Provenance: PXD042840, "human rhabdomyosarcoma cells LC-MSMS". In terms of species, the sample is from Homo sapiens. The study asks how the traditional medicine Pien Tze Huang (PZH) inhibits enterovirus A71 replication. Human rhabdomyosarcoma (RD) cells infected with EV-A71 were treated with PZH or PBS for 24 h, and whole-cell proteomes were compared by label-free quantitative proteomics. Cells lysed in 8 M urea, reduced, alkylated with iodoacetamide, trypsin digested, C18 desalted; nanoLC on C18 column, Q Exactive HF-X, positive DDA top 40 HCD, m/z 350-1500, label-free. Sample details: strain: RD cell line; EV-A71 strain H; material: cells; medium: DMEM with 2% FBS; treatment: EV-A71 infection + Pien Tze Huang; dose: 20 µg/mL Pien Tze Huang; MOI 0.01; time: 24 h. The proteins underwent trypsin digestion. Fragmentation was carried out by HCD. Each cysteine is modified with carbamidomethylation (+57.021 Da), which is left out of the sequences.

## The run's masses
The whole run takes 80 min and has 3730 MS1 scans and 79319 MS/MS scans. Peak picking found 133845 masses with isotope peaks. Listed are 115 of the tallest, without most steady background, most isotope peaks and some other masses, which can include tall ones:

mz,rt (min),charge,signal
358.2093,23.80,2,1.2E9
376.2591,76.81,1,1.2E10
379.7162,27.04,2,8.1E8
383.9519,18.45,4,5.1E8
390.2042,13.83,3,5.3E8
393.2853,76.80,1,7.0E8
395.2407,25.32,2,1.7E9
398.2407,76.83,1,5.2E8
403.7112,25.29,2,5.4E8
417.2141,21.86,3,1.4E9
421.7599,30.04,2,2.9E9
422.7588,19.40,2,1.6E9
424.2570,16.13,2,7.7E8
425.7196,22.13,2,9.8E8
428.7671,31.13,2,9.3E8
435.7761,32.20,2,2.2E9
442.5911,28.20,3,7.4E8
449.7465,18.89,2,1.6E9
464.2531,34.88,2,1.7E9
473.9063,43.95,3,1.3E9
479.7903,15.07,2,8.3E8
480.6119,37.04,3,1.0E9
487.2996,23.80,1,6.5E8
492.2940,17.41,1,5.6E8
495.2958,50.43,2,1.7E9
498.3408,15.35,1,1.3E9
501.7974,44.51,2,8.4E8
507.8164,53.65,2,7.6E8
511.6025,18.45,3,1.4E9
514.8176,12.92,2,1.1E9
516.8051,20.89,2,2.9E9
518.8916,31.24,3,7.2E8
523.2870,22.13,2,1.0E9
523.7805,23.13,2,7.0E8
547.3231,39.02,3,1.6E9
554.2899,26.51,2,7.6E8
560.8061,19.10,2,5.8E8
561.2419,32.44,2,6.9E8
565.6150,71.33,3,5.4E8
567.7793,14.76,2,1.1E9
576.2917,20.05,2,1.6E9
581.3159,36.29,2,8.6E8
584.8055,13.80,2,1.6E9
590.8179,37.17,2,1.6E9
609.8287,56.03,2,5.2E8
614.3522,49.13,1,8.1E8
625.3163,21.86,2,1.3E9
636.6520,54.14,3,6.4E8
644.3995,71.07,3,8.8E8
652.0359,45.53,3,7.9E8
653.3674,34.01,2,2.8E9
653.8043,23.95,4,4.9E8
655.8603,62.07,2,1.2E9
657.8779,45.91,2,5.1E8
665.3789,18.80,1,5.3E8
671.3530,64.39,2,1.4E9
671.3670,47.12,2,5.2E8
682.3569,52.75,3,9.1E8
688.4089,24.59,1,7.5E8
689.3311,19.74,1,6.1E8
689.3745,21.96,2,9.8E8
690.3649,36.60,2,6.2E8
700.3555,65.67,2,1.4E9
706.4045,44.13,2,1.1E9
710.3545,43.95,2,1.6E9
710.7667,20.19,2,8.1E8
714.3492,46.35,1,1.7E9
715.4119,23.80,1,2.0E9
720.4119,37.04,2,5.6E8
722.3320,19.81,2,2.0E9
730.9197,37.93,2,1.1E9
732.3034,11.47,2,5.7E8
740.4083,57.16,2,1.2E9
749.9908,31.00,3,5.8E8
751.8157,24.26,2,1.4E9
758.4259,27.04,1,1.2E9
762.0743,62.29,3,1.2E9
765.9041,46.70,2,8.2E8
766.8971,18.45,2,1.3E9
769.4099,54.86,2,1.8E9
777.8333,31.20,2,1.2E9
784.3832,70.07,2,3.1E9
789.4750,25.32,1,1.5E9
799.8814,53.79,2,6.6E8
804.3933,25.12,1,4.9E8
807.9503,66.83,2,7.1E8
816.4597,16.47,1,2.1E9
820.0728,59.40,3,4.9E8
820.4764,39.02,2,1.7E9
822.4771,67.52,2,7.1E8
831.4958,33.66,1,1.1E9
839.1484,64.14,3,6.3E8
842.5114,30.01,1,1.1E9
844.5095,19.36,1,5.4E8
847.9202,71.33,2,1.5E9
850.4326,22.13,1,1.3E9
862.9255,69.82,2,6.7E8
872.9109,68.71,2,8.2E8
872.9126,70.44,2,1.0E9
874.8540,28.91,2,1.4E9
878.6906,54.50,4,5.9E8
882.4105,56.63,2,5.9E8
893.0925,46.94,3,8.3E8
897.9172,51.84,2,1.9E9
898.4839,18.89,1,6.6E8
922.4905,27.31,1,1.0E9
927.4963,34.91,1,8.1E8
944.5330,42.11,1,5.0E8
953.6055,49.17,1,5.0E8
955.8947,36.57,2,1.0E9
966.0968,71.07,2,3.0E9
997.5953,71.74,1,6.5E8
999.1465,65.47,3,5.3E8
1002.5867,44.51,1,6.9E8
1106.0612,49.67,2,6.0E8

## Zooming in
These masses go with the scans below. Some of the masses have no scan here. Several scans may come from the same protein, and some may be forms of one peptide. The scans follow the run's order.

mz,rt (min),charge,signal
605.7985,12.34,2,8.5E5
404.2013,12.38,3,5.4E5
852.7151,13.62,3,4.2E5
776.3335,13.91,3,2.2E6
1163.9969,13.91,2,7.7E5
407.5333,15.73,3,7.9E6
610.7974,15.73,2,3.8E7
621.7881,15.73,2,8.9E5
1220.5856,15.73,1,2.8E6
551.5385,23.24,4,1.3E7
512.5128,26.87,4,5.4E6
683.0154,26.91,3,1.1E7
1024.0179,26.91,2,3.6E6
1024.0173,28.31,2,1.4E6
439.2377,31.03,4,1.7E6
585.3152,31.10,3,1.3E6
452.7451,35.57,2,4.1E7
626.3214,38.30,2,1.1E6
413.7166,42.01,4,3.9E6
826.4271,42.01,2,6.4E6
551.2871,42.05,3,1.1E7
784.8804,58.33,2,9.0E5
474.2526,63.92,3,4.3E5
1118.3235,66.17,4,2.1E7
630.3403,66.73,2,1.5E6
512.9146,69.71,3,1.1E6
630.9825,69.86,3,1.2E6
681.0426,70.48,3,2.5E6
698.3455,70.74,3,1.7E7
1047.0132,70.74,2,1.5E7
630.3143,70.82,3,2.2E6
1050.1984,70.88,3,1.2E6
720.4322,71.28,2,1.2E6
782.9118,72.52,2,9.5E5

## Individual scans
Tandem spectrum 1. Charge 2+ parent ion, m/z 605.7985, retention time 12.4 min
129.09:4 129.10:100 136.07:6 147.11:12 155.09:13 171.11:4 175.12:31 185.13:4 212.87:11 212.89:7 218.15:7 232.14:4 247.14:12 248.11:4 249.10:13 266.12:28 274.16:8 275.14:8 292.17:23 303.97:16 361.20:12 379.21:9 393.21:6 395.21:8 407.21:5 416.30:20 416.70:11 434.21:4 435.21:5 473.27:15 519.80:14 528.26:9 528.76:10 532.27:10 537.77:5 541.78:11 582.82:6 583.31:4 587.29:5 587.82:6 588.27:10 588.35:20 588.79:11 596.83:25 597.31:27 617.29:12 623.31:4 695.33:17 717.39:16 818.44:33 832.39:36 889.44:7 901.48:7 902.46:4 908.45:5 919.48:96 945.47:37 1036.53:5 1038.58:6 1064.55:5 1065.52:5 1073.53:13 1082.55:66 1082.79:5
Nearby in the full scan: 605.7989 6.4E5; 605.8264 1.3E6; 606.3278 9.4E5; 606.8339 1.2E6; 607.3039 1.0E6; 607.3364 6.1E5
Sequence: HQIHYHYGR (confident)
Fragment ions:
| m/z | ion |
|---|---|
| 175.12 | y1 |
| 232.14 | y2 |
| 395.21 | y3 |
| 532.27 | y4 |
| 695.33 | y5 |
| 832.39 | y6 |
| 416.70 | y6²⁺ |
| 945.47 | y7 |
| 1073.53 | y8 |
| 266.12 | b2 |
| 379.21 | b3 |
| 528.76 | y8-NH3²⁺ |
| 248.11 | b2-H2O |
| 249.10 | b2-NH3 |
| 361.20 | b3-H2O |
| 136.07 | imm Y |

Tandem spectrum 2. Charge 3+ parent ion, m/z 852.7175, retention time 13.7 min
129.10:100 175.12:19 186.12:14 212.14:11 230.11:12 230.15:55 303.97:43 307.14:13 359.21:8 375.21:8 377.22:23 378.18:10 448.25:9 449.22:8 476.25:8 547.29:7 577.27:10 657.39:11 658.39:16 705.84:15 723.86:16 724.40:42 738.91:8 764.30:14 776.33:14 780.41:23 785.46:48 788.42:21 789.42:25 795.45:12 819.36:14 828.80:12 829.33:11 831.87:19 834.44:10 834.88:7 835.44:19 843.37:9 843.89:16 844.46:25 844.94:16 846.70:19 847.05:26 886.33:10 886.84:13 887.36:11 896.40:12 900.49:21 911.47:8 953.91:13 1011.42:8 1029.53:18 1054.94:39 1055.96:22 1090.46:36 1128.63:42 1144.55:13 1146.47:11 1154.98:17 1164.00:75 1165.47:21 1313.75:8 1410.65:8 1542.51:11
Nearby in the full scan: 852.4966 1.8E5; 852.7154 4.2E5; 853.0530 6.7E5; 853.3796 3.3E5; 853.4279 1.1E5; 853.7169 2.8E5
Sequence: TKFASDDEHDEHDEN[Deamidated]GATGPVKR (confident)
Fragment ions:
| m/z | ion |
|---|---|
| 175.12 | y1 |
| 657.39 | y6 |
| 785.46 | y8 |
| 900.49 | y9 |
| 1029.53 | y10 |
| 1144.55 | y11 |
| 1410.65 | y13 |
| 705.84 | y13²⁺ |
| 831.87 | y15²⁺ |
| 896.40 | y16²⁺ |
| 953.91 | y17²⁺ |
| 1011.42 | y18²⁺ |
| 1054.94 | y19²⁺ |
| 1090.46 | y20²⁺ |
| 1164.00 | y21²⁺ |
| 776.33 | y21³⁺ |
| 230.15 | b2 |
| 377.22 | b3 |
| 448.25 | b4 |
| 1146.47 | b10 |
| 764.30 | b13²⁺ |
| 886.33 | b15²⁺ |
| 1154.98 | y21-H2O²⁺ |
| 212.14 | b2-H2O |
| 359.21 | b3-H2O |
| 846.70 | prec-H2O³⁺ |
| 847.05 | prec-NH3³⁺ |
| 230.11 | int(GAT) |

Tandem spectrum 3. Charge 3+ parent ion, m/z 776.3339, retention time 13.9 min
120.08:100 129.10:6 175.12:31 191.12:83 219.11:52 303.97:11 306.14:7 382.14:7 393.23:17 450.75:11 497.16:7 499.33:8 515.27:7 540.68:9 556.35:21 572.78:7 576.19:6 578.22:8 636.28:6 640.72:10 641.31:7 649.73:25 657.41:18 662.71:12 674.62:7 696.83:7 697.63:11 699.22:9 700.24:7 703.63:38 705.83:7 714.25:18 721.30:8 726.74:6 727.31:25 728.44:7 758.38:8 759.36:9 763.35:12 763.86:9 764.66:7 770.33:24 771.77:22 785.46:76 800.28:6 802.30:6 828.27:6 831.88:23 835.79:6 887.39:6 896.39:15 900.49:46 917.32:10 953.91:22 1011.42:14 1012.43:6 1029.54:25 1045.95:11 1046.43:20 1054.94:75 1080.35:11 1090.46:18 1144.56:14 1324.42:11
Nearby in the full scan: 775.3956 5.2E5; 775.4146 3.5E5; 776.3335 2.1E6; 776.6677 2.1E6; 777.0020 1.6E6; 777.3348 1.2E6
Against scan 2, this peptide measures about 229.15 Da lighter. Shared peaks include that scan's y11, y13²⁺, y15²⁺, y16²⁺, y17²⁺, y18²⁺, y19²⁺ and y20²⁺. Shifted by that mass, divided by the ion's charge: scan 2's b10 to 917.32 (b8 here), b13²⁺ to 649.73 (b11²⁺ here), b15²⁺ to 771.77 (b13²⁺ here).
Sequence: FASDDEHDEHDEN[Deamidated]GATGPVKR (confident)
Fragment ions:
| m/z | ion |
|---|---|
| 175.12 | y1 |
| 499.33 | y4 |
| 556.35 | y5 |
| 657.41 | y6 |
| 728.44 | y7 |
| 785.46 | y8 |
| 393.23 | y8²⁺ |
| 900.49 | y9 |
| 450.75 | y9²⁺ |
| 1029.54 | y10 |
| 515.27 | y10²⁺ |
| 1144.56 | y11 |
| 572.78 | y11²⁺ |
| 641.31 | y12²⁺ |
| 705.83 | y13²⁺ |
| 763.35 | y14²⁺ |
| 831.88 | y15²⁺ |
| 896.39 | y16²⁺ |
| 953.91 | y17²⁺ |
| 1011.42 | y18²⁺ |
| 674.62 | y18³⁺ |
| 1054.94 | y19²⁺ |
| 703.63 | y19³⁺ |
| 1090.46 | y20²⁺ |
| 727.31 | y20³⁺ |
| 219.11 | b2 |
| 306.14 | b3 |
| 802.30 | b7 |
| 917.32 | b8 |
| 649.73 | b11²⁺ |
| 714.25 | b12²⁺ |
| 771.77 | b13²⁺ |
| 800.28 | b14²⁺ |
| 835.79 | b15²⁺ |
| 696.83 | y13-H2O²⁺ |
| 887.39 | y16-H2O²⁺ |
| 1045.95 | y19-H2O²⁺ |
| 1046.43 | y19-NH3²⁺ |
| 640.72 | b11-H2O²⁺ |
| 191.12 | a2 |
| 770.33 | prec-H2O³⁺ |
| 382.14 | int(DEH) |
| 497.16 | int(DDEH) |
| 120.08 | imm F |

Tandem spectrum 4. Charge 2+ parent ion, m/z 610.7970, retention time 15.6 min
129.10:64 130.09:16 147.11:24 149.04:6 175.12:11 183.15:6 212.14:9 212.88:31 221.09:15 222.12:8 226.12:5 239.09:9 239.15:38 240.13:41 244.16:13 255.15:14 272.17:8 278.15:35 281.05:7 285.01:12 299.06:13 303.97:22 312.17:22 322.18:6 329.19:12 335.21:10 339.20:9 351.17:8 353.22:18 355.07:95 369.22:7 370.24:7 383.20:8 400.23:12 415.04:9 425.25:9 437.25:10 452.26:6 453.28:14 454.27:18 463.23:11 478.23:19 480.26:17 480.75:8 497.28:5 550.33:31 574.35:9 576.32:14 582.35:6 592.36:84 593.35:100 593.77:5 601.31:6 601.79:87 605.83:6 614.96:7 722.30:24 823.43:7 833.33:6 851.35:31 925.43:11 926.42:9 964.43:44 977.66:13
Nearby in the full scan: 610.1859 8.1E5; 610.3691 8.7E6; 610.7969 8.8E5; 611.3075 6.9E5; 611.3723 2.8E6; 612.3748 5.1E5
Sequence: QKLEEDAEMK (confident)
Fragment ions:
| m/z | ion |
|---|---|
| 147.11 | y1 |
| 278.15 | y2 |
| 478.23 | y4 |
| 722.30 | y6 |
| 851.35 | y7 |
| 964.43 | y8 |
| 370.24 | b3 |
| 129.10 | y1-H2O |
| 130.09 | y1-NH3 |
| 833.33 | y7-H2O |
| 239.15 | b2-H2O |
| 240.13 | b2-NH3 |
| 353.22 | b3-NH3 |
| 925.43 | b8-H2O |
| 926.42 | b8-NH3 |
| 601.79 | prec-H2O²⁺ |

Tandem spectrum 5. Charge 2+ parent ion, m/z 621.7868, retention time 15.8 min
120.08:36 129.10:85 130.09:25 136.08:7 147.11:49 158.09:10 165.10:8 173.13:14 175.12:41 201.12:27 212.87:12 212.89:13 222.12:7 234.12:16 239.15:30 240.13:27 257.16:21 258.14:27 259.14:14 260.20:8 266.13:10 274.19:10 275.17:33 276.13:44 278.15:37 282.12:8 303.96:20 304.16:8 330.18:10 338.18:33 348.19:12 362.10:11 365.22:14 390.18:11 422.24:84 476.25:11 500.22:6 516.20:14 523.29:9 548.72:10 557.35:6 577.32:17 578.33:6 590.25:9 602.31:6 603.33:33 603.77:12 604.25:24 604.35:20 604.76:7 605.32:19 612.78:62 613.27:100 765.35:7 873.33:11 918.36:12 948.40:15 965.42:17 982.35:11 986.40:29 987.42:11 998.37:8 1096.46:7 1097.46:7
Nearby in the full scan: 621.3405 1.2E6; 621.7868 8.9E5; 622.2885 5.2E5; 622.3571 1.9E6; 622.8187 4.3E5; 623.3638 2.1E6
Compared with scan 4, this peptide measures about 21.98 Da heavier. The peaks in common include scan 4's y1 and y2. Moved by the same mass: scan 4's y7 to 873.33, y8 to 986.40.
Sequence: QKLEEDAEMK with a sodium ion in place of a proton (+21.982 Da) (unlocalised) (fairly confident)
Fragment ions:
| m/z | ion |
|---|---|
| 147.11 | y1 |
| 278.15 | y2 |
| 873.33 | y7 |
| 986.40 | y8 |
| 257.16 | b2 |
| 765.35 | b6 |
| 965.42 | b8 |
| 1096.46 | b9 |
| 129.10 | y1-H2O |
| 130.09 | y1-NH3 |
| 1097.46 | y9-NH3 |
| 239.15 | b2-H2O |
| 240.13 | b2-NH3 |
| 948.40 | b8-NH3 |
| 612.78 | prec-H2O²⁺ |
| 613.27 | prec-NH3²⁺ |

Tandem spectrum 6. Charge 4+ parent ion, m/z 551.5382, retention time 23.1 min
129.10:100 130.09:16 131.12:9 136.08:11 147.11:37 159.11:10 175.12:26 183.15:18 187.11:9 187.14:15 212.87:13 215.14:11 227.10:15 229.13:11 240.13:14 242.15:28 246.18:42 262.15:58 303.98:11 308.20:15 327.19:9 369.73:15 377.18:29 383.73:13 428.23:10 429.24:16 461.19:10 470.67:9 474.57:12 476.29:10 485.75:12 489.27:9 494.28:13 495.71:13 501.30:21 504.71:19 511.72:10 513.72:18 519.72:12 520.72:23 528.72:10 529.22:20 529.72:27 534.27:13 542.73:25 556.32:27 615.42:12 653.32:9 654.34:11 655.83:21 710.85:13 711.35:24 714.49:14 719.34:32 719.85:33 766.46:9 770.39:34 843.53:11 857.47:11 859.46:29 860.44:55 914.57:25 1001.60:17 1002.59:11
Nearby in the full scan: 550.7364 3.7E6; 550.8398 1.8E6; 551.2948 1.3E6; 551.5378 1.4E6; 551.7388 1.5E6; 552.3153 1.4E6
Sequence: RSPSKPLPEVTDEYKN[Deamidated]DVK (leaning)
Fragment ions:
| m/z | ion |
|---|---|
| 147.11 | y1 |
| 246.18 | y2 |
| 719.34 | y12²⁺ |
| 428.23 | b4 |
| 556.32 | b5 |
| 327.19 | b6²⁺ |
| 766.46 | b7 |
| 383.73 | b7²⁺ |
| 653.32 | b17³⁺ |
| 129.10 | y1-H2O |
| 130.09 | y1-NH3 |
| 136.08 | imm Y |
| 719.85 | y12²⁺+i |

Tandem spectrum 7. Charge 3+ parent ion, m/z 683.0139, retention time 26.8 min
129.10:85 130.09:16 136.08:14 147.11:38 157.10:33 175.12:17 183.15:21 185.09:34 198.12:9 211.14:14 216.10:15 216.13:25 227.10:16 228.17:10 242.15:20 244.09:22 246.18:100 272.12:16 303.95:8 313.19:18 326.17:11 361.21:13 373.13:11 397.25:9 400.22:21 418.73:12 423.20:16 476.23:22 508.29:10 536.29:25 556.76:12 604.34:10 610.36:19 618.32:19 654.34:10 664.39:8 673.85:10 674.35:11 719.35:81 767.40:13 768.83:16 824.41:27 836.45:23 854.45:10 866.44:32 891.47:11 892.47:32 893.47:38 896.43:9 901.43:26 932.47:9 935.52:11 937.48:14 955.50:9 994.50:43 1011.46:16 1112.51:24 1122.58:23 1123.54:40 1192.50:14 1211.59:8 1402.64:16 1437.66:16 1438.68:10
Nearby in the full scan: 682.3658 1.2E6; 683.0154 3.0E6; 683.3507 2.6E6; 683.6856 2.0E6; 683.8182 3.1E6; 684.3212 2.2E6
Sequence: SPSKPLPEVTDEYKN[Deamidated]DVK (confident)
Fragment ions:
| m/z | ion |
|---|---|
| 147.11 | y1 |
| 246.18 | y2 |
| 361.21 | y3 |
| 476.23 | y4 |
| 604.34 | y5 |
| 767.40 | y6 |
| 896.43 | y7 |
| 1011.46 | y8 |
| 1112.51 | y9 |
| 556.76 | y9²⁺ |
| 1211.59 | y10 |
| 1437.66 | y12 |
| 719.35 | y12²⁺ |
| 824.41 | y14²⁺ |
| 185.09 | b2 |
| 272.12 | b3 |
| 400.22 | b4 |
| 610.36 | b6 |
| 836.45 | b8 |
| 418.73 | b8²⁺ |
| 935.52 | b9 |
| 901.43 | b16²⁺ |
| 129.10 | y1-H2O |
| 130.09 | y1-NH3 |
| 228.17 | y2-H2O |
| 157.10 | a2 |
| 183.15 | int(PL-CO) |
| 198.12 | int(SK-H2O) |
| 211.14 | int(PL) |
| 216.13 | int(SK) |
| 227.10 | int(PE) |
| 313.19 | int(PSK) |
| 326.17 | int(PEV) |
| 136.08 | imm Y |

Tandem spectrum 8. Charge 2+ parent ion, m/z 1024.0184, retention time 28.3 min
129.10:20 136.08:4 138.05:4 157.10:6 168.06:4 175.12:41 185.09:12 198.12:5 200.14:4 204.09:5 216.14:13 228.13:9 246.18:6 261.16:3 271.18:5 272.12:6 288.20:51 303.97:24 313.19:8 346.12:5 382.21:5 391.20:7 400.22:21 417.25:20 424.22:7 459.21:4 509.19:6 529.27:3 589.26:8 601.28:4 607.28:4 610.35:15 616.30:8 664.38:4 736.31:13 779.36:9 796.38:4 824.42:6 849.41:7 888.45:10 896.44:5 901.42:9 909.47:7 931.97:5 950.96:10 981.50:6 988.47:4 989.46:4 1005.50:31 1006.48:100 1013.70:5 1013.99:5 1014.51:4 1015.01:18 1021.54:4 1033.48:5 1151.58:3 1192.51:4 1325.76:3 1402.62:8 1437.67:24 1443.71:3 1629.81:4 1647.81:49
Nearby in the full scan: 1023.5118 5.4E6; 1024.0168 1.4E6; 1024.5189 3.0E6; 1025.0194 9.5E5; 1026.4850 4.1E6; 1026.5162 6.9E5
Same neutral mass as scan 7, in a different charge state. Recurring here: that scan's b3, b4, b6, b16²⁺, y2, y7, y12 and y14²⁺.
Sequence: SPSKPLPEVTDEYKN[Deamidated]DVK (fairly confident)
Fragment ions:
| m/z | ion |
|---|---|
| 246.18 | y2 |
| 896.44 | y7 |
| 1437.67 | y12 |
| 1647.81 | y14 |
| 824.42 | y14²⁺ |
| 888.45 | y15²⁺ |
| 931.97 | y16²⁺ |
| 185.09 | b2 |
| 272.12 | b3 |
| 400.22 | b4 |
| 610.35 | b6 |
| 1151.58 | b11 |
| 1443.71 | b13 |
| 901.42 | b16²⁺ |
| 950.96 | b17²⁺ |
| 129.10 | y1-H2O |
| 459.21 | y4-NH3 |
| 1629.81 | y14-H2O |
| 382.21 | b4-H2O |
| 157.10 | a2 |
| 1015.01 | prec-H2O²⁺ |
| 313.19 | int(PSK) |
| 346.12 | int(TDE) |
| 509.19 | int(TDEY) |
| 136.08 | imm Y |

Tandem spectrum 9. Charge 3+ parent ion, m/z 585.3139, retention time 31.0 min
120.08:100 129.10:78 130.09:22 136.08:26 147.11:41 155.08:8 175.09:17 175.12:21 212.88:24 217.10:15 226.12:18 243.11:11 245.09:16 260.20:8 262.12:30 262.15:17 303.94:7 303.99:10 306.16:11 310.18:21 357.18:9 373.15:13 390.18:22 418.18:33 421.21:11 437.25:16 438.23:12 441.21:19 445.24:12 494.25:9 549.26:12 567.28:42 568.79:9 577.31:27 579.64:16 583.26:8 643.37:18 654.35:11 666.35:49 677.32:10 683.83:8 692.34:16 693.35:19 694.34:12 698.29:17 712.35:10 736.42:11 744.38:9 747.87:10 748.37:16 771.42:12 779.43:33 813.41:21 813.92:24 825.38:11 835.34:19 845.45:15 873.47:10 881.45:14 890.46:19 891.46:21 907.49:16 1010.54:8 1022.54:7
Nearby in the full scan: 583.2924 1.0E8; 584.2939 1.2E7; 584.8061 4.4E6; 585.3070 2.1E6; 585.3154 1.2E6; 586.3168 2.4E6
Sequence: KSENTAIHHYLEALK (confident)
Fragment ions:
| m/z | ion |
|---|---|
| 147.11 | y1 |
| 260.20 | y2 |
| 736.42 | y6 |
| 873.47 | y7 |
| 437.25 | y7²⁺ |
| 1010.54 | y8 |
| 813.41 | y14²⁺ |
| 744.38 | b7 |
| 881.45 | b8 |
| 712.35 | b12²⁺ |
| 747.87 | b13²⁺ |
| 129.10 | y1-H2O |
| 130.09 | y1-NH3 |
| 441.21 | b4-H2O |
| 579.64 | prec-NH3³⁺ |
| 136.08 | imm Y |
| 748.37 | b13²⁺+i |
| 813.92 | y14²⁺+i |
Further peaks fit a co-eluting peptide: FNQLVEQYK [z=2] - b2 262.12, y2 310.18, b3 390.18, y3 438.23, y4 567.28, y5 666.35, y6 779.43, y7 907.49

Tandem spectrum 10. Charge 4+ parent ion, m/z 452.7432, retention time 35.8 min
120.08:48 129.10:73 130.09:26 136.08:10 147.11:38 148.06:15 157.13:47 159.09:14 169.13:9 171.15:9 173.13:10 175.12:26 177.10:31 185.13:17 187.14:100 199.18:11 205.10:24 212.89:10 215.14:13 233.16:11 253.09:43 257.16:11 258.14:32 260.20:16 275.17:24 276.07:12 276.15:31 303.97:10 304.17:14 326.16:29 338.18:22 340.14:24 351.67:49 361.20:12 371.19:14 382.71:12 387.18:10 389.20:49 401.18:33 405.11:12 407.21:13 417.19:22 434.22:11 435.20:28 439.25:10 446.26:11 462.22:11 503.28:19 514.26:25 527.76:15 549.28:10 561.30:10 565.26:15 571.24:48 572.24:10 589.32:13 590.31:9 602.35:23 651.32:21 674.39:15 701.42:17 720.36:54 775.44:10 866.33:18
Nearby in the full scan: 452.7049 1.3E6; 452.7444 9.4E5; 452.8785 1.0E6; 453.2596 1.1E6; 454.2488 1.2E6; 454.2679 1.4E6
Sequence: REDLHILFSNHGEIK (confident)
Fragment ions:
| m/z | ion |
|---|---|
| 147.11 | y1 |
| 260.20 | y2 |
| 446.26 | y4 |
| 401.18 | b3 |
| 514.26 | b4 |
| 651.32 | b5 |
| 326.16 | b5²⁺ |
| 382.71 | b6²⁺ |
| 439.25 | b7²⁺ |
| 129.10 | y1-H2O |
| 130.09 | y1-NH3 |
| 120.08 | imm F |

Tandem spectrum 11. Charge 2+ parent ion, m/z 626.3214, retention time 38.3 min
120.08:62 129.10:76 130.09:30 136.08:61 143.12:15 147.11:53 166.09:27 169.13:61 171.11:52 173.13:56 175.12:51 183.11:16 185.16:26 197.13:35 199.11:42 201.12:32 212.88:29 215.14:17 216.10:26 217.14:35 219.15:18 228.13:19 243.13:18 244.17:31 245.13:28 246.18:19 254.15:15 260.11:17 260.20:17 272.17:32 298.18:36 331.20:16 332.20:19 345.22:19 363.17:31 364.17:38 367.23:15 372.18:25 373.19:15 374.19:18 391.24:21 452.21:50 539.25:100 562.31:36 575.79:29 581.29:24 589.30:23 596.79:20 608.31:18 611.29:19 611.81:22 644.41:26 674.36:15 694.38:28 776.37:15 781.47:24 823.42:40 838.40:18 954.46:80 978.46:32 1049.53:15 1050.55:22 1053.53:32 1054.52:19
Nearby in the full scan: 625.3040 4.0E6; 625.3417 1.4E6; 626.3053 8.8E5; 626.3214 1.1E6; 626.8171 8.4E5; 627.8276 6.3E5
Sequence: TPVMEGYVEVK (confident)
Fragment ions:
| m/z | ion |
|---|---|
| 147.11 | y1 |
| 246.18 | y2 |
| 694.38 | y6 |
| 823.42 | y7 |
| 954.46 | y8 |
| 1053.53 | y9 |
| 575.79 | y10²⁺ |
| 199.11 | b2 |
| 298.18 | b3 |
| 129.10 | y1-H2O |
| 130.09 | y1-NH3 |
| 171.11 | a2 |
| 136.08 | imm Y |

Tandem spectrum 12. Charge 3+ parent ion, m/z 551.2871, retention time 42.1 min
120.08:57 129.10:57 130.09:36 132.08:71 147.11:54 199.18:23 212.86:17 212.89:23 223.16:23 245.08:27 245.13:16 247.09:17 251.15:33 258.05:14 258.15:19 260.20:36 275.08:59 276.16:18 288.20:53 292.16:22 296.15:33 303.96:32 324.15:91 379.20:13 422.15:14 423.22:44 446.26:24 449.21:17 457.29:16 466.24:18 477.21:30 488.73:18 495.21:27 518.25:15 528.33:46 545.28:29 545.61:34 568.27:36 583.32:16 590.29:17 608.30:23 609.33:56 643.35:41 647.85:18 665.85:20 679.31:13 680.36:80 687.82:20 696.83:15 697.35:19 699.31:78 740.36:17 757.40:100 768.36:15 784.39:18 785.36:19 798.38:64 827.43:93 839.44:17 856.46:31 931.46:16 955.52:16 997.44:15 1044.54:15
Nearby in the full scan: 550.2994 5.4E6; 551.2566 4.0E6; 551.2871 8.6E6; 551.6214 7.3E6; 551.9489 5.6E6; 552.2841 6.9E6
Compared with scan 10, this peptide measures about 156.10 Da lighter. Shared peaks include scan 10's y1, y2 and y4. Moved by the same mass: that scan's b3 to 245.08 (b2 here), b5 to 495.21 (b4 here).
Sequence: EDLHILFSNHGEIK (confident)
Fragment ions:
| m/z | ion |
|---|---|
| 147.11 | y1 |
| 260.20 | y2 |
| 446.26 | y4 |
| 583.32 | y5 |
| 292.16 | y5²⁺ |
| 697.35 | y6 |
| 784.39 | y7 |
| 931.46 | y8 |
| 466.24 | y8²⁺ |
| 1044.54 | y9 |
| 647.85 | y11²⁺ |
| 245.08 | b2 |
| 495.21 | b4 |
| 608.30 | b5 |
| 696.83 | b12²⁺ |
| 129.10 | y1-H2O |
| 130.09 | y1-NH3 |
| 477.21 | b4-H2O |
| 590.29 | b5-H2O |
| 687.82 | b12-H2O²⁺ |
| 545.28 | prec-H2O³⁺ |
| 545.61 | prec-NH3³⁺ |
| 120.08 | imm F |
Further peaks fit a co-eluting peptide: HWPFMVVNDAGRPK [z=3] - b2 324.15, y4 457.29, y5 528.33, b4 568.27, y6 643.35, b5 699.31, y7 757.40, b6 798.38, y8 856.46

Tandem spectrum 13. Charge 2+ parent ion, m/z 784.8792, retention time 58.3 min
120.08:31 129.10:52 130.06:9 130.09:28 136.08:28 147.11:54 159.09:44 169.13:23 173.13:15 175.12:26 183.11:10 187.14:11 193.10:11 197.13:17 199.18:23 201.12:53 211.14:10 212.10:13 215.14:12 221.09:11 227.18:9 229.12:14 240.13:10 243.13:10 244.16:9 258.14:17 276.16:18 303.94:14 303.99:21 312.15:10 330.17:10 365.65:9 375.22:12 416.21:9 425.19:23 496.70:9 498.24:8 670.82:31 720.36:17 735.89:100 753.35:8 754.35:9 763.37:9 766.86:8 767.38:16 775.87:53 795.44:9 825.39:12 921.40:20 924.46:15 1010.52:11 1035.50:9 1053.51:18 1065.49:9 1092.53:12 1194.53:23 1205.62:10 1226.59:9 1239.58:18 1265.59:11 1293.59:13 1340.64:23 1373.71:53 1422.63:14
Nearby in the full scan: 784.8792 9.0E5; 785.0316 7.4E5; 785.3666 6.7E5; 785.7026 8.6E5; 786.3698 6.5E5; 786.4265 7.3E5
Sequence: EVTWEVLEGEVEK with a sodium ion in place of a proton (+21.982 Da) (unlocalised) (fairly confident)
Fragment ions:
| m/z | ion |
|---|---|
| 147.11 | y1 |
| 276.16 | y2 |
| 375.22 | y3 |
| 825.39 | y7 |
| 924.46 | y8 |
| 1053.51 | y9 |
| 1239.58 | y10 |
| 1340.64 | y11 |
| 670.82 | y11²⁺ |
| 720.36 | y12²⁺ |
| 229.12 | b2 |
| 330.17 | b3 |
| 1065.49 | b9 |
| 1194.53 | b10 |
| 1293.59 | b11 |
| 1422.63 | b12 |
| 129.10 | y1-H2O |
| 130.09 | y1-NH3 |
| 258.14 | y2-H2O |
| 1035.50 | y9-H2O |
| 312.15 | b3-H2O |
| 498.24 | b4-H2O |
| 201.12 | a2 |
| 775.87 | prec-H2O²⁺ |
| 159.09 | imm W |

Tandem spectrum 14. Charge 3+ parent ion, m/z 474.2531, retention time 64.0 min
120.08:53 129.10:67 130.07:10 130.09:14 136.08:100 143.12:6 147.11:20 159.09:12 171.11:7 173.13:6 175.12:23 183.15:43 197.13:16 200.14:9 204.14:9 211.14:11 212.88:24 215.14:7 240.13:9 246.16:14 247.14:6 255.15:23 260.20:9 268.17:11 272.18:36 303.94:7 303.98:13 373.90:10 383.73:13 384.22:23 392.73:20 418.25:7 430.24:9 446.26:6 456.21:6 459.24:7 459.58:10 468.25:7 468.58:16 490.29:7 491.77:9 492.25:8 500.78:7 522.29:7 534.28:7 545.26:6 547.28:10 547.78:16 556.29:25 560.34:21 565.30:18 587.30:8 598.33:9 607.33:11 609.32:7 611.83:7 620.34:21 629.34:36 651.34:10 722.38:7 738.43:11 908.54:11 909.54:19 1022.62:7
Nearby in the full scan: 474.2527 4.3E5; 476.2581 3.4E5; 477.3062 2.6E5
Sequence: YKETDLLILFK + a calcium ion in place of two protons (+37.947 Da) (site open) (fairly confident)
Fragment ions:
| m/z | ion |
|---|---|
| 147.11 | y1 |
| 204.14 | y3²⁺ |
| 500.78 | y8²⁺ |
| 565.30 | y9²⁺ |
| 629.34 | y10²⁺ |
| 129.10 | y1-H2O |
| 130.09 | y1-NH3 |
| 491.77 | y8-H2O²⁺ |
| 556.29 | y9-H2O²⁺ |
| 620.34 | y10-H2O²⁺ |
| 468.25 | prec-H2O³⁺ |
| 468.58 | prec-NH3³⁺ |
| 120.08 | imm F |
| 136.08 | imm Y |

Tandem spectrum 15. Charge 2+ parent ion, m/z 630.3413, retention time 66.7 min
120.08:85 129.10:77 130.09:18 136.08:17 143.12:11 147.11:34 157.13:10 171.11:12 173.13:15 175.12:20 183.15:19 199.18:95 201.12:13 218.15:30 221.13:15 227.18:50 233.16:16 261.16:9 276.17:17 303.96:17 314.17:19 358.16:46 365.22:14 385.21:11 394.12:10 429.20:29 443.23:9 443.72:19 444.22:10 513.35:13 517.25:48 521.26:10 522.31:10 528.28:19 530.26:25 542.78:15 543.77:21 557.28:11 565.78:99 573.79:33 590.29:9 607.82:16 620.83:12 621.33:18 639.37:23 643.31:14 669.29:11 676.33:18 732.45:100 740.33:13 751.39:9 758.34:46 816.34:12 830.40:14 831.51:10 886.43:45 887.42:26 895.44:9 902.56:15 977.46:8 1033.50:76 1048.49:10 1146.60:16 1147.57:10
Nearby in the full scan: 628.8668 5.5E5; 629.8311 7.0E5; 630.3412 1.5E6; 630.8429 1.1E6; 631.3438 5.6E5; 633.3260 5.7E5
Sequence: ILFKDDYFAK (confident)
Fragment ions:
| m/z | ion |
|---|---|
| 147.11 | y1 |
| 218.15 | y2 |
| 365.22 | y3 |
| 528.28 | y4 |
| 643.31 | y5 |
| 758.34 | y6 |
| 886.43 | y7 |
| 443.72 | y7²⁺ |
| 1033.50 | y8 |
| 517.25 | y8²⁺ |
| 1146.60 | y9 |
| 573.79 | y9²⁺ |
| 227.18 | b2 |
| 557.28 | b9²⁺ |
| 129.10 | y1-H2O |
| 130.09 | y1-NH3 |
| 201.12 | y2-NH3 |
| 740.33 | y6-H2O |
| 199.18 | a2 |
| 621.33 | prec-H2O²⁺ |
| 233.16 | int(LF-CO) |
| 261.16 | int(LF) |
| 276.17 | int(FK) |
| 394.12 | int(DDY) |
| 120.08 | imm F |
| 136.08 | imm Y |

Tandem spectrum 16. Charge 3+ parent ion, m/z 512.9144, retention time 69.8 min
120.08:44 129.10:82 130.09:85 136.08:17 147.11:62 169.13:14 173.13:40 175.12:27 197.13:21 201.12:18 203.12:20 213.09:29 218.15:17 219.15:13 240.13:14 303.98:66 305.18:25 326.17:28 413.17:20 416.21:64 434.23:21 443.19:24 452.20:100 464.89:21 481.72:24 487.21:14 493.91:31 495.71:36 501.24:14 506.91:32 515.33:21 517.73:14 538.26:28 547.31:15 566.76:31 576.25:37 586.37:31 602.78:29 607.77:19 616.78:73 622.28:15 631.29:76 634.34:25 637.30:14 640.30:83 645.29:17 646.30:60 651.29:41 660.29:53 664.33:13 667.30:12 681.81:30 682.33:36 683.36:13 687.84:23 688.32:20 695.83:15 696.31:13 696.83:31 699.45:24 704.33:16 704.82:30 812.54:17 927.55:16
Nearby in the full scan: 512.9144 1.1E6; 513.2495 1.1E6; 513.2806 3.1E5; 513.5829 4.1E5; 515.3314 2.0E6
Sequence: GSIFVVFDSIESAK plus a calcium ion in place of two protons (+37.947 Da), site not determined (fairly confident)
Fragment ions:
| m/z | ion |
|---|---|
| 147.11 | y1 |
| 218.15 | y2 |
| 305.18 | y3 |
| 434.23 | y4 |
| 547.31 | y5 |
| 634.34 | y6 |
| 566.76 | y10²⁺ |
| 640.30 | y11²⁺ |
| 696.83 | y12²⁺ |
| 464.89 | y12³⁺ |
| 493.91 | y13³⁺ |
| 129.10 | y1-H2O |
| 130.09 | y1-NH3 |
| 201.12 | y2-NH3 |
| 416.21 | y4-H2O |
| 631.29 | y11-H2O²⁺ |
| 687.84 | y12-H2O²⁺ |
| 688.32 | y12-NH3²⁺ |
| 240.13 | b3-H2O |
| 506.91 | prec-H2O³⁺ |
| 120.08 | imm F |

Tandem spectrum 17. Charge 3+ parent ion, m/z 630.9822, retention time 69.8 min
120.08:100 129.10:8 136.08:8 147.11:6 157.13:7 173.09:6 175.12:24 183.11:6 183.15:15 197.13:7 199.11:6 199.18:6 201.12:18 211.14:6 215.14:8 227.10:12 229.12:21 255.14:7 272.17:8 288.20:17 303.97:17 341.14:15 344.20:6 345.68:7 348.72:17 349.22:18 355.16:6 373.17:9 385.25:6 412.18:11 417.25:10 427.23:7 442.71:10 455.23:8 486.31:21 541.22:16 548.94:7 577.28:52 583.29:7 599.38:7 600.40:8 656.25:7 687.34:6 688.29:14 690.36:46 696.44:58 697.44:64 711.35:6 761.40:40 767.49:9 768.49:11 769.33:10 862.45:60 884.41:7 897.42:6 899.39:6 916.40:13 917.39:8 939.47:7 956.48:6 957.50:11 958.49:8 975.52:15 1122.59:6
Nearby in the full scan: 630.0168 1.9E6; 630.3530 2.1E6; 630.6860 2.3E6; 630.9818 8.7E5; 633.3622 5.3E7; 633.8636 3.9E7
Sequence: IDPENAEFLTALCELR (confident)
Fragment ions:
| m/z | ion |
|---|---|
| 175.12 | y1 |
| 288.20 | y2 |
| 417.25 | y3 |
| 577.28 | y4 |
| 690.36 | y5 |
| 345.68 | y5²⁺ |
| 761.40 | y6 |
| 862.45 | y7 |
| 975.52 | y8 |
| 1122.59 | y9 |
| 229.12 | b2 |
| 769.33 | b7 |
| 916.40 | b8 |
| 958.49 | y8-NH3 |
| 899.39 | b8-NH3 |
| 201.12 | a2 |
| 173.09 | int(TA) |
| 197.13 | int(LT-H2O) |
| 199.11 | int(PE-CO) |
| 215.14 | int(LT) |
| 227.10 | int(PE) |
| 341.14 | int(PEN) |
| 412.18 | int(PENA) |
| 541.22 | int(PENAE) |
| 120.08 | imm F |

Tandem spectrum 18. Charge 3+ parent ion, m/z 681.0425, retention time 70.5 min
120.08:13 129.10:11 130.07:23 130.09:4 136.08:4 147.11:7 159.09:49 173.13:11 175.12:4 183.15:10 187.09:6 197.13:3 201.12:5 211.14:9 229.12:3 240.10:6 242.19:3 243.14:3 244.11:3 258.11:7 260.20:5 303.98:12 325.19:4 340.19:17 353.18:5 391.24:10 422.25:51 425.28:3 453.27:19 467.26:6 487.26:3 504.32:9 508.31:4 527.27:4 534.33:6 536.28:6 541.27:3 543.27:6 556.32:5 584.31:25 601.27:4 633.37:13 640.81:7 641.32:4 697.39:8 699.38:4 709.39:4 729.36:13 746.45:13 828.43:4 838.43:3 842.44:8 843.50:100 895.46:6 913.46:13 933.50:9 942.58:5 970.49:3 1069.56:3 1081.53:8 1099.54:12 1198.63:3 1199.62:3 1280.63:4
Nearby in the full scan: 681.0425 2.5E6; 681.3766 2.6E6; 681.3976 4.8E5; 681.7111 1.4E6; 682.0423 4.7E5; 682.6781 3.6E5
Sequence: EQIKLDEGWVPLEIMIK (confident)
Fragment ions:
| m/z | ion |
|---|---|
| 147.11 | y1 |
| 260.20 | y2 |
| 391.24 | y3 |
| 504.32 | y4 |
| 633.37 | y5 |
| 746.45 | y6 |
| 843.50 | y7 |
| 422.25 | y7²⁺ |
| 258.11 | b2 |
| 913.46 | b8 |
| 1099.54 | b9 |
| 129.10 | y1-H2O |
| 130.09 | y1-NH3 |
| 242.19 | y2-H2O |
| 556.32 | y9-NH3²⁺ |
| 240.10 | b2-H2O |
| 353.18 | b3-H2O |
| 709.39 | b6-H2O |
| 838.43 | b7-H2O |
| 895.46 | b8-H2O |
| 1081.53 | b9-H2O |
| 541.27 | b9-H2O²⁺ |
| 183.15 | int(PL-CO) |
| 197.13 | int(VP) |
| 201.12 | int(LD-CO) |
| 211.14 | int(PL) |
| 229.12 | int(LD) |
| 243.14 | int(LE) |
| 244.11 | int(GW) |
| 340.19 | int(PLE) |
| 453.27 | int(PLEI) |
| 487.26 | int(LEIM) |
| 584.31 | int(PLEIM) |
| 697.39 | int(PLEIMI) |
| 159.09 | imm W |

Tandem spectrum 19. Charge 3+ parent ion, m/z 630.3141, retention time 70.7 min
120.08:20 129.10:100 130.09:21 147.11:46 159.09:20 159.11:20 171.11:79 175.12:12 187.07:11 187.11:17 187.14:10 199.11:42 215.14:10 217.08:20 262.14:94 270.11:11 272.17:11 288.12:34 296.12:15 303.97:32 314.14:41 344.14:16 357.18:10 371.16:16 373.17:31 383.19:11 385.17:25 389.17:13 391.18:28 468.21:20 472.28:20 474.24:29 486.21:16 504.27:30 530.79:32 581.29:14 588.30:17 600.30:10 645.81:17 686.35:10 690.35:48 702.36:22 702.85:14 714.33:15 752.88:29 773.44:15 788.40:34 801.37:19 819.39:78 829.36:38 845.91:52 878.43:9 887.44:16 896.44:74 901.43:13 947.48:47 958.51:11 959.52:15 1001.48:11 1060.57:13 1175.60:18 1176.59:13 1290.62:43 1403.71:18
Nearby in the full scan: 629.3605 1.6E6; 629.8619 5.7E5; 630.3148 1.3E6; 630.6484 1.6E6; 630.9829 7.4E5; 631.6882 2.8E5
Sequence: PTDATLDDIKEWLEDK (confident)
Fragment ions:
| m/z | ion |
|---|---|
| 147.11 | y1 |
| 262.14 | y2 |
| 391.18 | y3 |
| 504.27 | y4 |
| 690.35 | y5 |
| 819.39 | y6 |
| 947.48 | y7 |
| 1060.57 | y8 |
| 530.79 | y8²⁺ |
| 1175.60 | y9 |
| 588.30 | y9²⁺ |
| 1290.62 | y10 |
| 645.81 | y10²⁺ |
| 1403.71 | y11 |
| 702.36 | y11²⁺ |
| 752.88 | y12²⁺ |
| 788.40 | y13²⁺ |
| 845.91 | y14²⁺ |
| 896.44 | y15²⁺ |
| 199.11 | b2 |
| 314.14 | b3 |
| 385.17 | b4 |
| 714.33 | b7 |
| 829.36 | b8 |
| 600.30 | b11²⁺ |
| 129.10 | y1-H2O |
| 130.09 | y1-NH3 |
| 373.17 | y3-H2O |
| 801.37 | y6-H2O |
| 887.44 | y15-H2O²⁺ |
| 296.12 | b3-H2O |
| 468.21 | b5-H2O |
| 581.29 | b6-H2O |
| 171.11 | a2 |
| 357.18 | a4 |
| 187.07 | int(DA) |
| 187.14 | int(TL-CO) |
| 215.14 | int(TL) |
| 217.08 | int(TD) |
| 270.11 | int(TDA-H2O) |
| 288.12 | int(TDA) |
| 389.17 | int(TDAT) |
| 159.09 | imm W |

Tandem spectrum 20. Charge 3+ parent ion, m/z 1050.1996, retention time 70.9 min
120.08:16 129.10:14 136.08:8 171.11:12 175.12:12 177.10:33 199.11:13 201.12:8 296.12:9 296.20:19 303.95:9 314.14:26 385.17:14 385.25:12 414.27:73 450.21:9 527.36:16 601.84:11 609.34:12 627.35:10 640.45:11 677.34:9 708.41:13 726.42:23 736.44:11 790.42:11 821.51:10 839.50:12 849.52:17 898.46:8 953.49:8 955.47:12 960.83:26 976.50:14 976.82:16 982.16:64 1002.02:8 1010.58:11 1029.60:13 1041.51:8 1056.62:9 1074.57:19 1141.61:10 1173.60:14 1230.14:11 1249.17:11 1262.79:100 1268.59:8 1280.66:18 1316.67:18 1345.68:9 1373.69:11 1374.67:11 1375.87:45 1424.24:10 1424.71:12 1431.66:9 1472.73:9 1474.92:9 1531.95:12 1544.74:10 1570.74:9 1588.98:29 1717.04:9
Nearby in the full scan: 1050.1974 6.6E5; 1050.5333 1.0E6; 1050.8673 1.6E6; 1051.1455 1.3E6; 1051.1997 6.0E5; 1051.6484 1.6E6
Sequence: GFPTDATLDDIKEWLEDKGQVLNIQM[Oxidation]R (confident)
Fragment ions:
| m/z | ion |
|---|---|
| 175.12 | y1 |
| 450.21 | y3 |
| 677.34 | y5 |
| 790.42 | y6 |
| 1074.57 | y9 |
| 601.84 | y10²⁺ |
| 1002.02 | y16²⁺ |
| 1173.60 | y19²⁺ |
| 1230.14 | y20²⁺ |
| 1280.66 | y21²⁺ |
| 1373.69 | y23²⁺ |
| 1424.24 | y24²⁺ |
| 1472.73 | y25²⁺ |
| 982.16 | y25³⁺ |
| 1010.58 | y9-CH4SO |
| 177.10 | a2 |
| 120.08 | imm F |

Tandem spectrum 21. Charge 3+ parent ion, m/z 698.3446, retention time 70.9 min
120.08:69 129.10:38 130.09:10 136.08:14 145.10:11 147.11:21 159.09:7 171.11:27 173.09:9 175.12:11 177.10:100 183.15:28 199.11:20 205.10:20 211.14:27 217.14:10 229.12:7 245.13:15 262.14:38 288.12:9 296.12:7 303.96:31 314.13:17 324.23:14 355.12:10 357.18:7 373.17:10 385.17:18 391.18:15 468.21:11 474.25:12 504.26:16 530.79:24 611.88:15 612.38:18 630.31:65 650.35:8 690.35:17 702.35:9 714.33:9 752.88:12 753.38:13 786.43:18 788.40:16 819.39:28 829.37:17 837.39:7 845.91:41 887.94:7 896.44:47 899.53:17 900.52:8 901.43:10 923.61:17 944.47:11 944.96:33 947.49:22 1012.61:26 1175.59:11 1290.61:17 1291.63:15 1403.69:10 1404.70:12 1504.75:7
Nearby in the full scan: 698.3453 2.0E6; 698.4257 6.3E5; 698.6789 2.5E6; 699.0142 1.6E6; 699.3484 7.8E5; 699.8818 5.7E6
Relative to scan 19, this peptide measures about 204.09 Da heavier. Shared peaks include that scan's y8²⁺, y9, y10, y11²⁺, y12²⁺, y13²⁺, y14²⁺ and y15²⁺.
Sequence: GFPTDATLDDIKEWLEDK (confident)
Fragment ions:
| m/z | ion |
|---|---|
| 147.11 | y1 |
| 262.14 | y2 |
| 391.18 | y3 |
| 504.26 | y4 |
| 690.35 | y5 |
| 819.39 | y6 |
| 947.49 | y7 |
| 474.25 | y7²⁺ |
| 530.79 | y8²⁺ |
| 1175.59 | y9 |
| 1290.61 | y10 |
| 702.35 | y11²⁺ |
| 1504.75 | y12 |
| 752.88 | y12²⁺ |
| 788.40 | y13²⁺ |
| 845.91 | y14²⁺ |
| 896.44 | y15²⁺ |
| 944.96 | y16²⁺ |
| 630.31 | y16³⁺ |
| 205.10 | b2 |
| 1403.69 | b13 |
| 129.10 | y1-H2O |
| 130.09 | y1-NH3 |
| 373.17 | y3-H2O |
| 837.39 | y14-NH3²⁺ |
| 887.94 | y15-NH3²⁺ |
| 177.10 | a2 |
| 145.10 | int(AT-CO) |
| 171.11 | int(PT-CO) |
| 173.09 | int(AT) |
| 199.11 | int(PT) |
| 229.12 | int(LD) |
| 288.12 | int(TDA) |
| 296.12 | int(PTD-H2O) |
| 314.13 | int(PTD) |
| 385.17 | int(PTDA) |
| 120.08 | imm F |
| 159.09 | imm W |
| 753.38 | y12²⁺+i |
| 1404.70 | b13+i |

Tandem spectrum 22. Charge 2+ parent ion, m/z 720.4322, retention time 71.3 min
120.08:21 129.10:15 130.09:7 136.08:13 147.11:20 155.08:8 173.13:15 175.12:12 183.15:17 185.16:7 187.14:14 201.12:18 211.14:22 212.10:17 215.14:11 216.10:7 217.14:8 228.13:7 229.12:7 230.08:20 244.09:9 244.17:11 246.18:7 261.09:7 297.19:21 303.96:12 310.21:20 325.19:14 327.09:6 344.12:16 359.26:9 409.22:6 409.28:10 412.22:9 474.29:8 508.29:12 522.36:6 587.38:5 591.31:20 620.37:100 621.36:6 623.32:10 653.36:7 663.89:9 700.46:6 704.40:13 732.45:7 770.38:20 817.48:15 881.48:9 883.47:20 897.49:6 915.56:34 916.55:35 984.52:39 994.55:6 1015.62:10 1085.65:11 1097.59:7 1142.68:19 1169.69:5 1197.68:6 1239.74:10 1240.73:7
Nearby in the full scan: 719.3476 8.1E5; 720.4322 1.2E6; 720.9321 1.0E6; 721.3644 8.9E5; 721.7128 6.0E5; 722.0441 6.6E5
Sequence: ISPGGISQILDLVK (confident)
Fragment ions:
| m/z | ion |
|---|---|
| 147.11 | y1 |
| 246.18 | y2 |
| 359.26 | y3 |
| 474.29 | y4 |
| 587.38 | y5 |
| 700.46 | y6 |
| 915.56 | y8 |
| 1085.65 | y10 |
| 1142.68 | y11 |
| 1239.74 | y12 |
| 620.37 | y12²⁺ |
| 663.89 | y13²⁺ |
| 201.12 | b2 |
| 412.22 | b5 |
| 129.10 | y1-H2O |
| 130.09 | y1-NH3 |
| 173.13 | a2 |
| 212.10 | int(PGG) |
| 228.13 | int(GGI) |
| 325.19 | int(PGGI) |

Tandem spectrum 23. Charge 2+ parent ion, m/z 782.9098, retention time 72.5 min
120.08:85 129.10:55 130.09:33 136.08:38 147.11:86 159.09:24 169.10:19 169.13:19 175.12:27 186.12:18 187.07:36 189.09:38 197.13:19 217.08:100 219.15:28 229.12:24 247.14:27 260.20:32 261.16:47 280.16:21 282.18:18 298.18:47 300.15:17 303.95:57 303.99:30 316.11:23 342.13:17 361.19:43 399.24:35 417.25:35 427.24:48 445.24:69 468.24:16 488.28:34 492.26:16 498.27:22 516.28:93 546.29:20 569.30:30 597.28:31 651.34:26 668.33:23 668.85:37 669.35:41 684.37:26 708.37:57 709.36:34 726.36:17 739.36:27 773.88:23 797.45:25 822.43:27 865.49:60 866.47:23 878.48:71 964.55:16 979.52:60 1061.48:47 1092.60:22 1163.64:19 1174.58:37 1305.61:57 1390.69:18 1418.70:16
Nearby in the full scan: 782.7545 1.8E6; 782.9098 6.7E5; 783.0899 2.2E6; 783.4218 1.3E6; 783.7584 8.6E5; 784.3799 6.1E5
Sequence: LDEGWVPLEIMIK, carrying a sodium ion in place of a proton (+21.982 Da) at an undetermined site (fairly confident)
Fragment ions:
| m/z | ion |
|---|---|
| 147.11 | y1 |
| 260.20 | y2 |
| 865.49 | y7 |
| 964.55 | y8 |
| 668.85 | y11²⁺ |
| 726.36 | y12²⁺ |
| 229.12 | b2 |
| 1061.48 | b9 |
| 1174.58 | b10 |
| 1305.61 | b11 |
| 1418.70 | b12 |
| 129.10 | y1-H2O |
| 130.09 | y1-NH3 |
| 159.09 | imm W |
| 669.35 | y11²⁺+i |

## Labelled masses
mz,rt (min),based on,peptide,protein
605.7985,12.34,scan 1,HQIHYHYGR,IFIT5
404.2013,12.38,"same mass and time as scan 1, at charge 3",HQIHYHYGR,IFIT5
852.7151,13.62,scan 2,TKFASDDEHDEHDEN[Deamidated]GATGPVKR,SSB
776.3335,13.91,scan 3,FASDDEHDEHDEN[Deamidated]GATGPVKR,SSB
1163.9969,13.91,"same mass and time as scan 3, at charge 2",FASDDEHDEHDEN[Deamidated]GATGPVKR,SSB
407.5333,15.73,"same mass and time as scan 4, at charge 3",QKLEEDAEMK,SSB
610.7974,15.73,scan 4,QKLEEDAEMK,SSB
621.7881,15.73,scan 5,QKLEEDAEMK with a sodium ion in place of a proton (+21.982 Da); the site is not settled,SSB
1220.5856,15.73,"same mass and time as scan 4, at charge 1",QKLEEDAEMK,SSB
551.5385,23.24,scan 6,RSPSKPLPEVTDEYKN[Deamidated]DVK (uncertain),"SSB, if the peptide is right"
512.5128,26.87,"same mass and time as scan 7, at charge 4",SPSKPLPEVTDEYKN[Deamidated]DVK,SSB
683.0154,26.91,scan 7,SPSKPLPEVTDEYKN[Deamidated]DVK,SSB
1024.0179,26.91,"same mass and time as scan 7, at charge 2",SPSKPLPEVTDEYKN[Deamidated]DVK,SSB
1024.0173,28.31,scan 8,SPSKPLPEVTDEYKN[Deamidated]DVK,SSB
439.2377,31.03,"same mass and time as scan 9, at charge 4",KSENTAIHHYLEALK,IFIT5
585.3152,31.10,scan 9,KSENTAIHHYLEALK,IFIT5
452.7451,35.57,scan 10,REDLHILFSNHGEIK,SSB
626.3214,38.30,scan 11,TPVMEGYVEVK,LOXL2
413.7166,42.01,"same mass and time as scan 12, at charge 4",EDLHILFSNHGEIK,SSB
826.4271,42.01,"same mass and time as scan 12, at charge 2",EDLHILFSNHGEIK,SSB
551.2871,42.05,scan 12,EDLHILFSNHGEIK,SSB
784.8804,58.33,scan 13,"EVTWEVLEGEVEK, carrying a sodium ion in place of a proton (+21.982 Da) at an undetermined site",SSB
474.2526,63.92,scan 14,YKETDLLILFK with a calcium ion in place of two protons (+37.947 Da); the site is not settled,SSB
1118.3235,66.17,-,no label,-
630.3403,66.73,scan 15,ILFKDDYFAK,SSB
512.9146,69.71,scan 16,"GSIFVVFDSIESAK plus a calcium ion in place of two protons (+37.947 Da), site not determined",SSB
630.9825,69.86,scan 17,IDPENAEFLTALCELR,IFIT5
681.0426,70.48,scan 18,EQIKLDEGWVPLEIMIK,SSB
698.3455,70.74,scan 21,GFPTDATLDDIKEWLEDK,SSB
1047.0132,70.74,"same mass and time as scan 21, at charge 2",GFPTDATLDDIKEWLEDK,SSB
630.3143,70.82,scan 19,PTDATLDDIKEWLEDK,SSB
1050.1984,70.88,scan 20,GFPTDATLDDIKEWLEDKGQVLNIQM[Oxidation]R,SSB
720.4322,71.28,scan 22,ISPGGISQILDLVK,PRIM2
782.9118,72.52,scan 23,LDEGWVPLEIMIK with a sodium ion in place of a proton (+21.982 Da) (unlocalised),SSB

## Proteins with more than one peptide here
- Scans 1, 9 and 17: 3 peptides of Interferon-induced protein with tetratricopeptide repeats 5 (IFIT5, Q13325). These scans cover residues 376-384, 391-405 and 464-479 of its 482 residues.
- Scans 2, 3, 4, 5, 7, 8, 10, 12, 13, 14, 15, 16, 18, 19, 20, 21 and 23: 15 peptides of Lupus La protein (SSB, P05455). These scans cover residues 38-54, 92-109, 117-143, 152-165, 175-191, 215-224, 246-260, 300-312 and 362-384 of its 408 residues. Scan 6 may belong here too.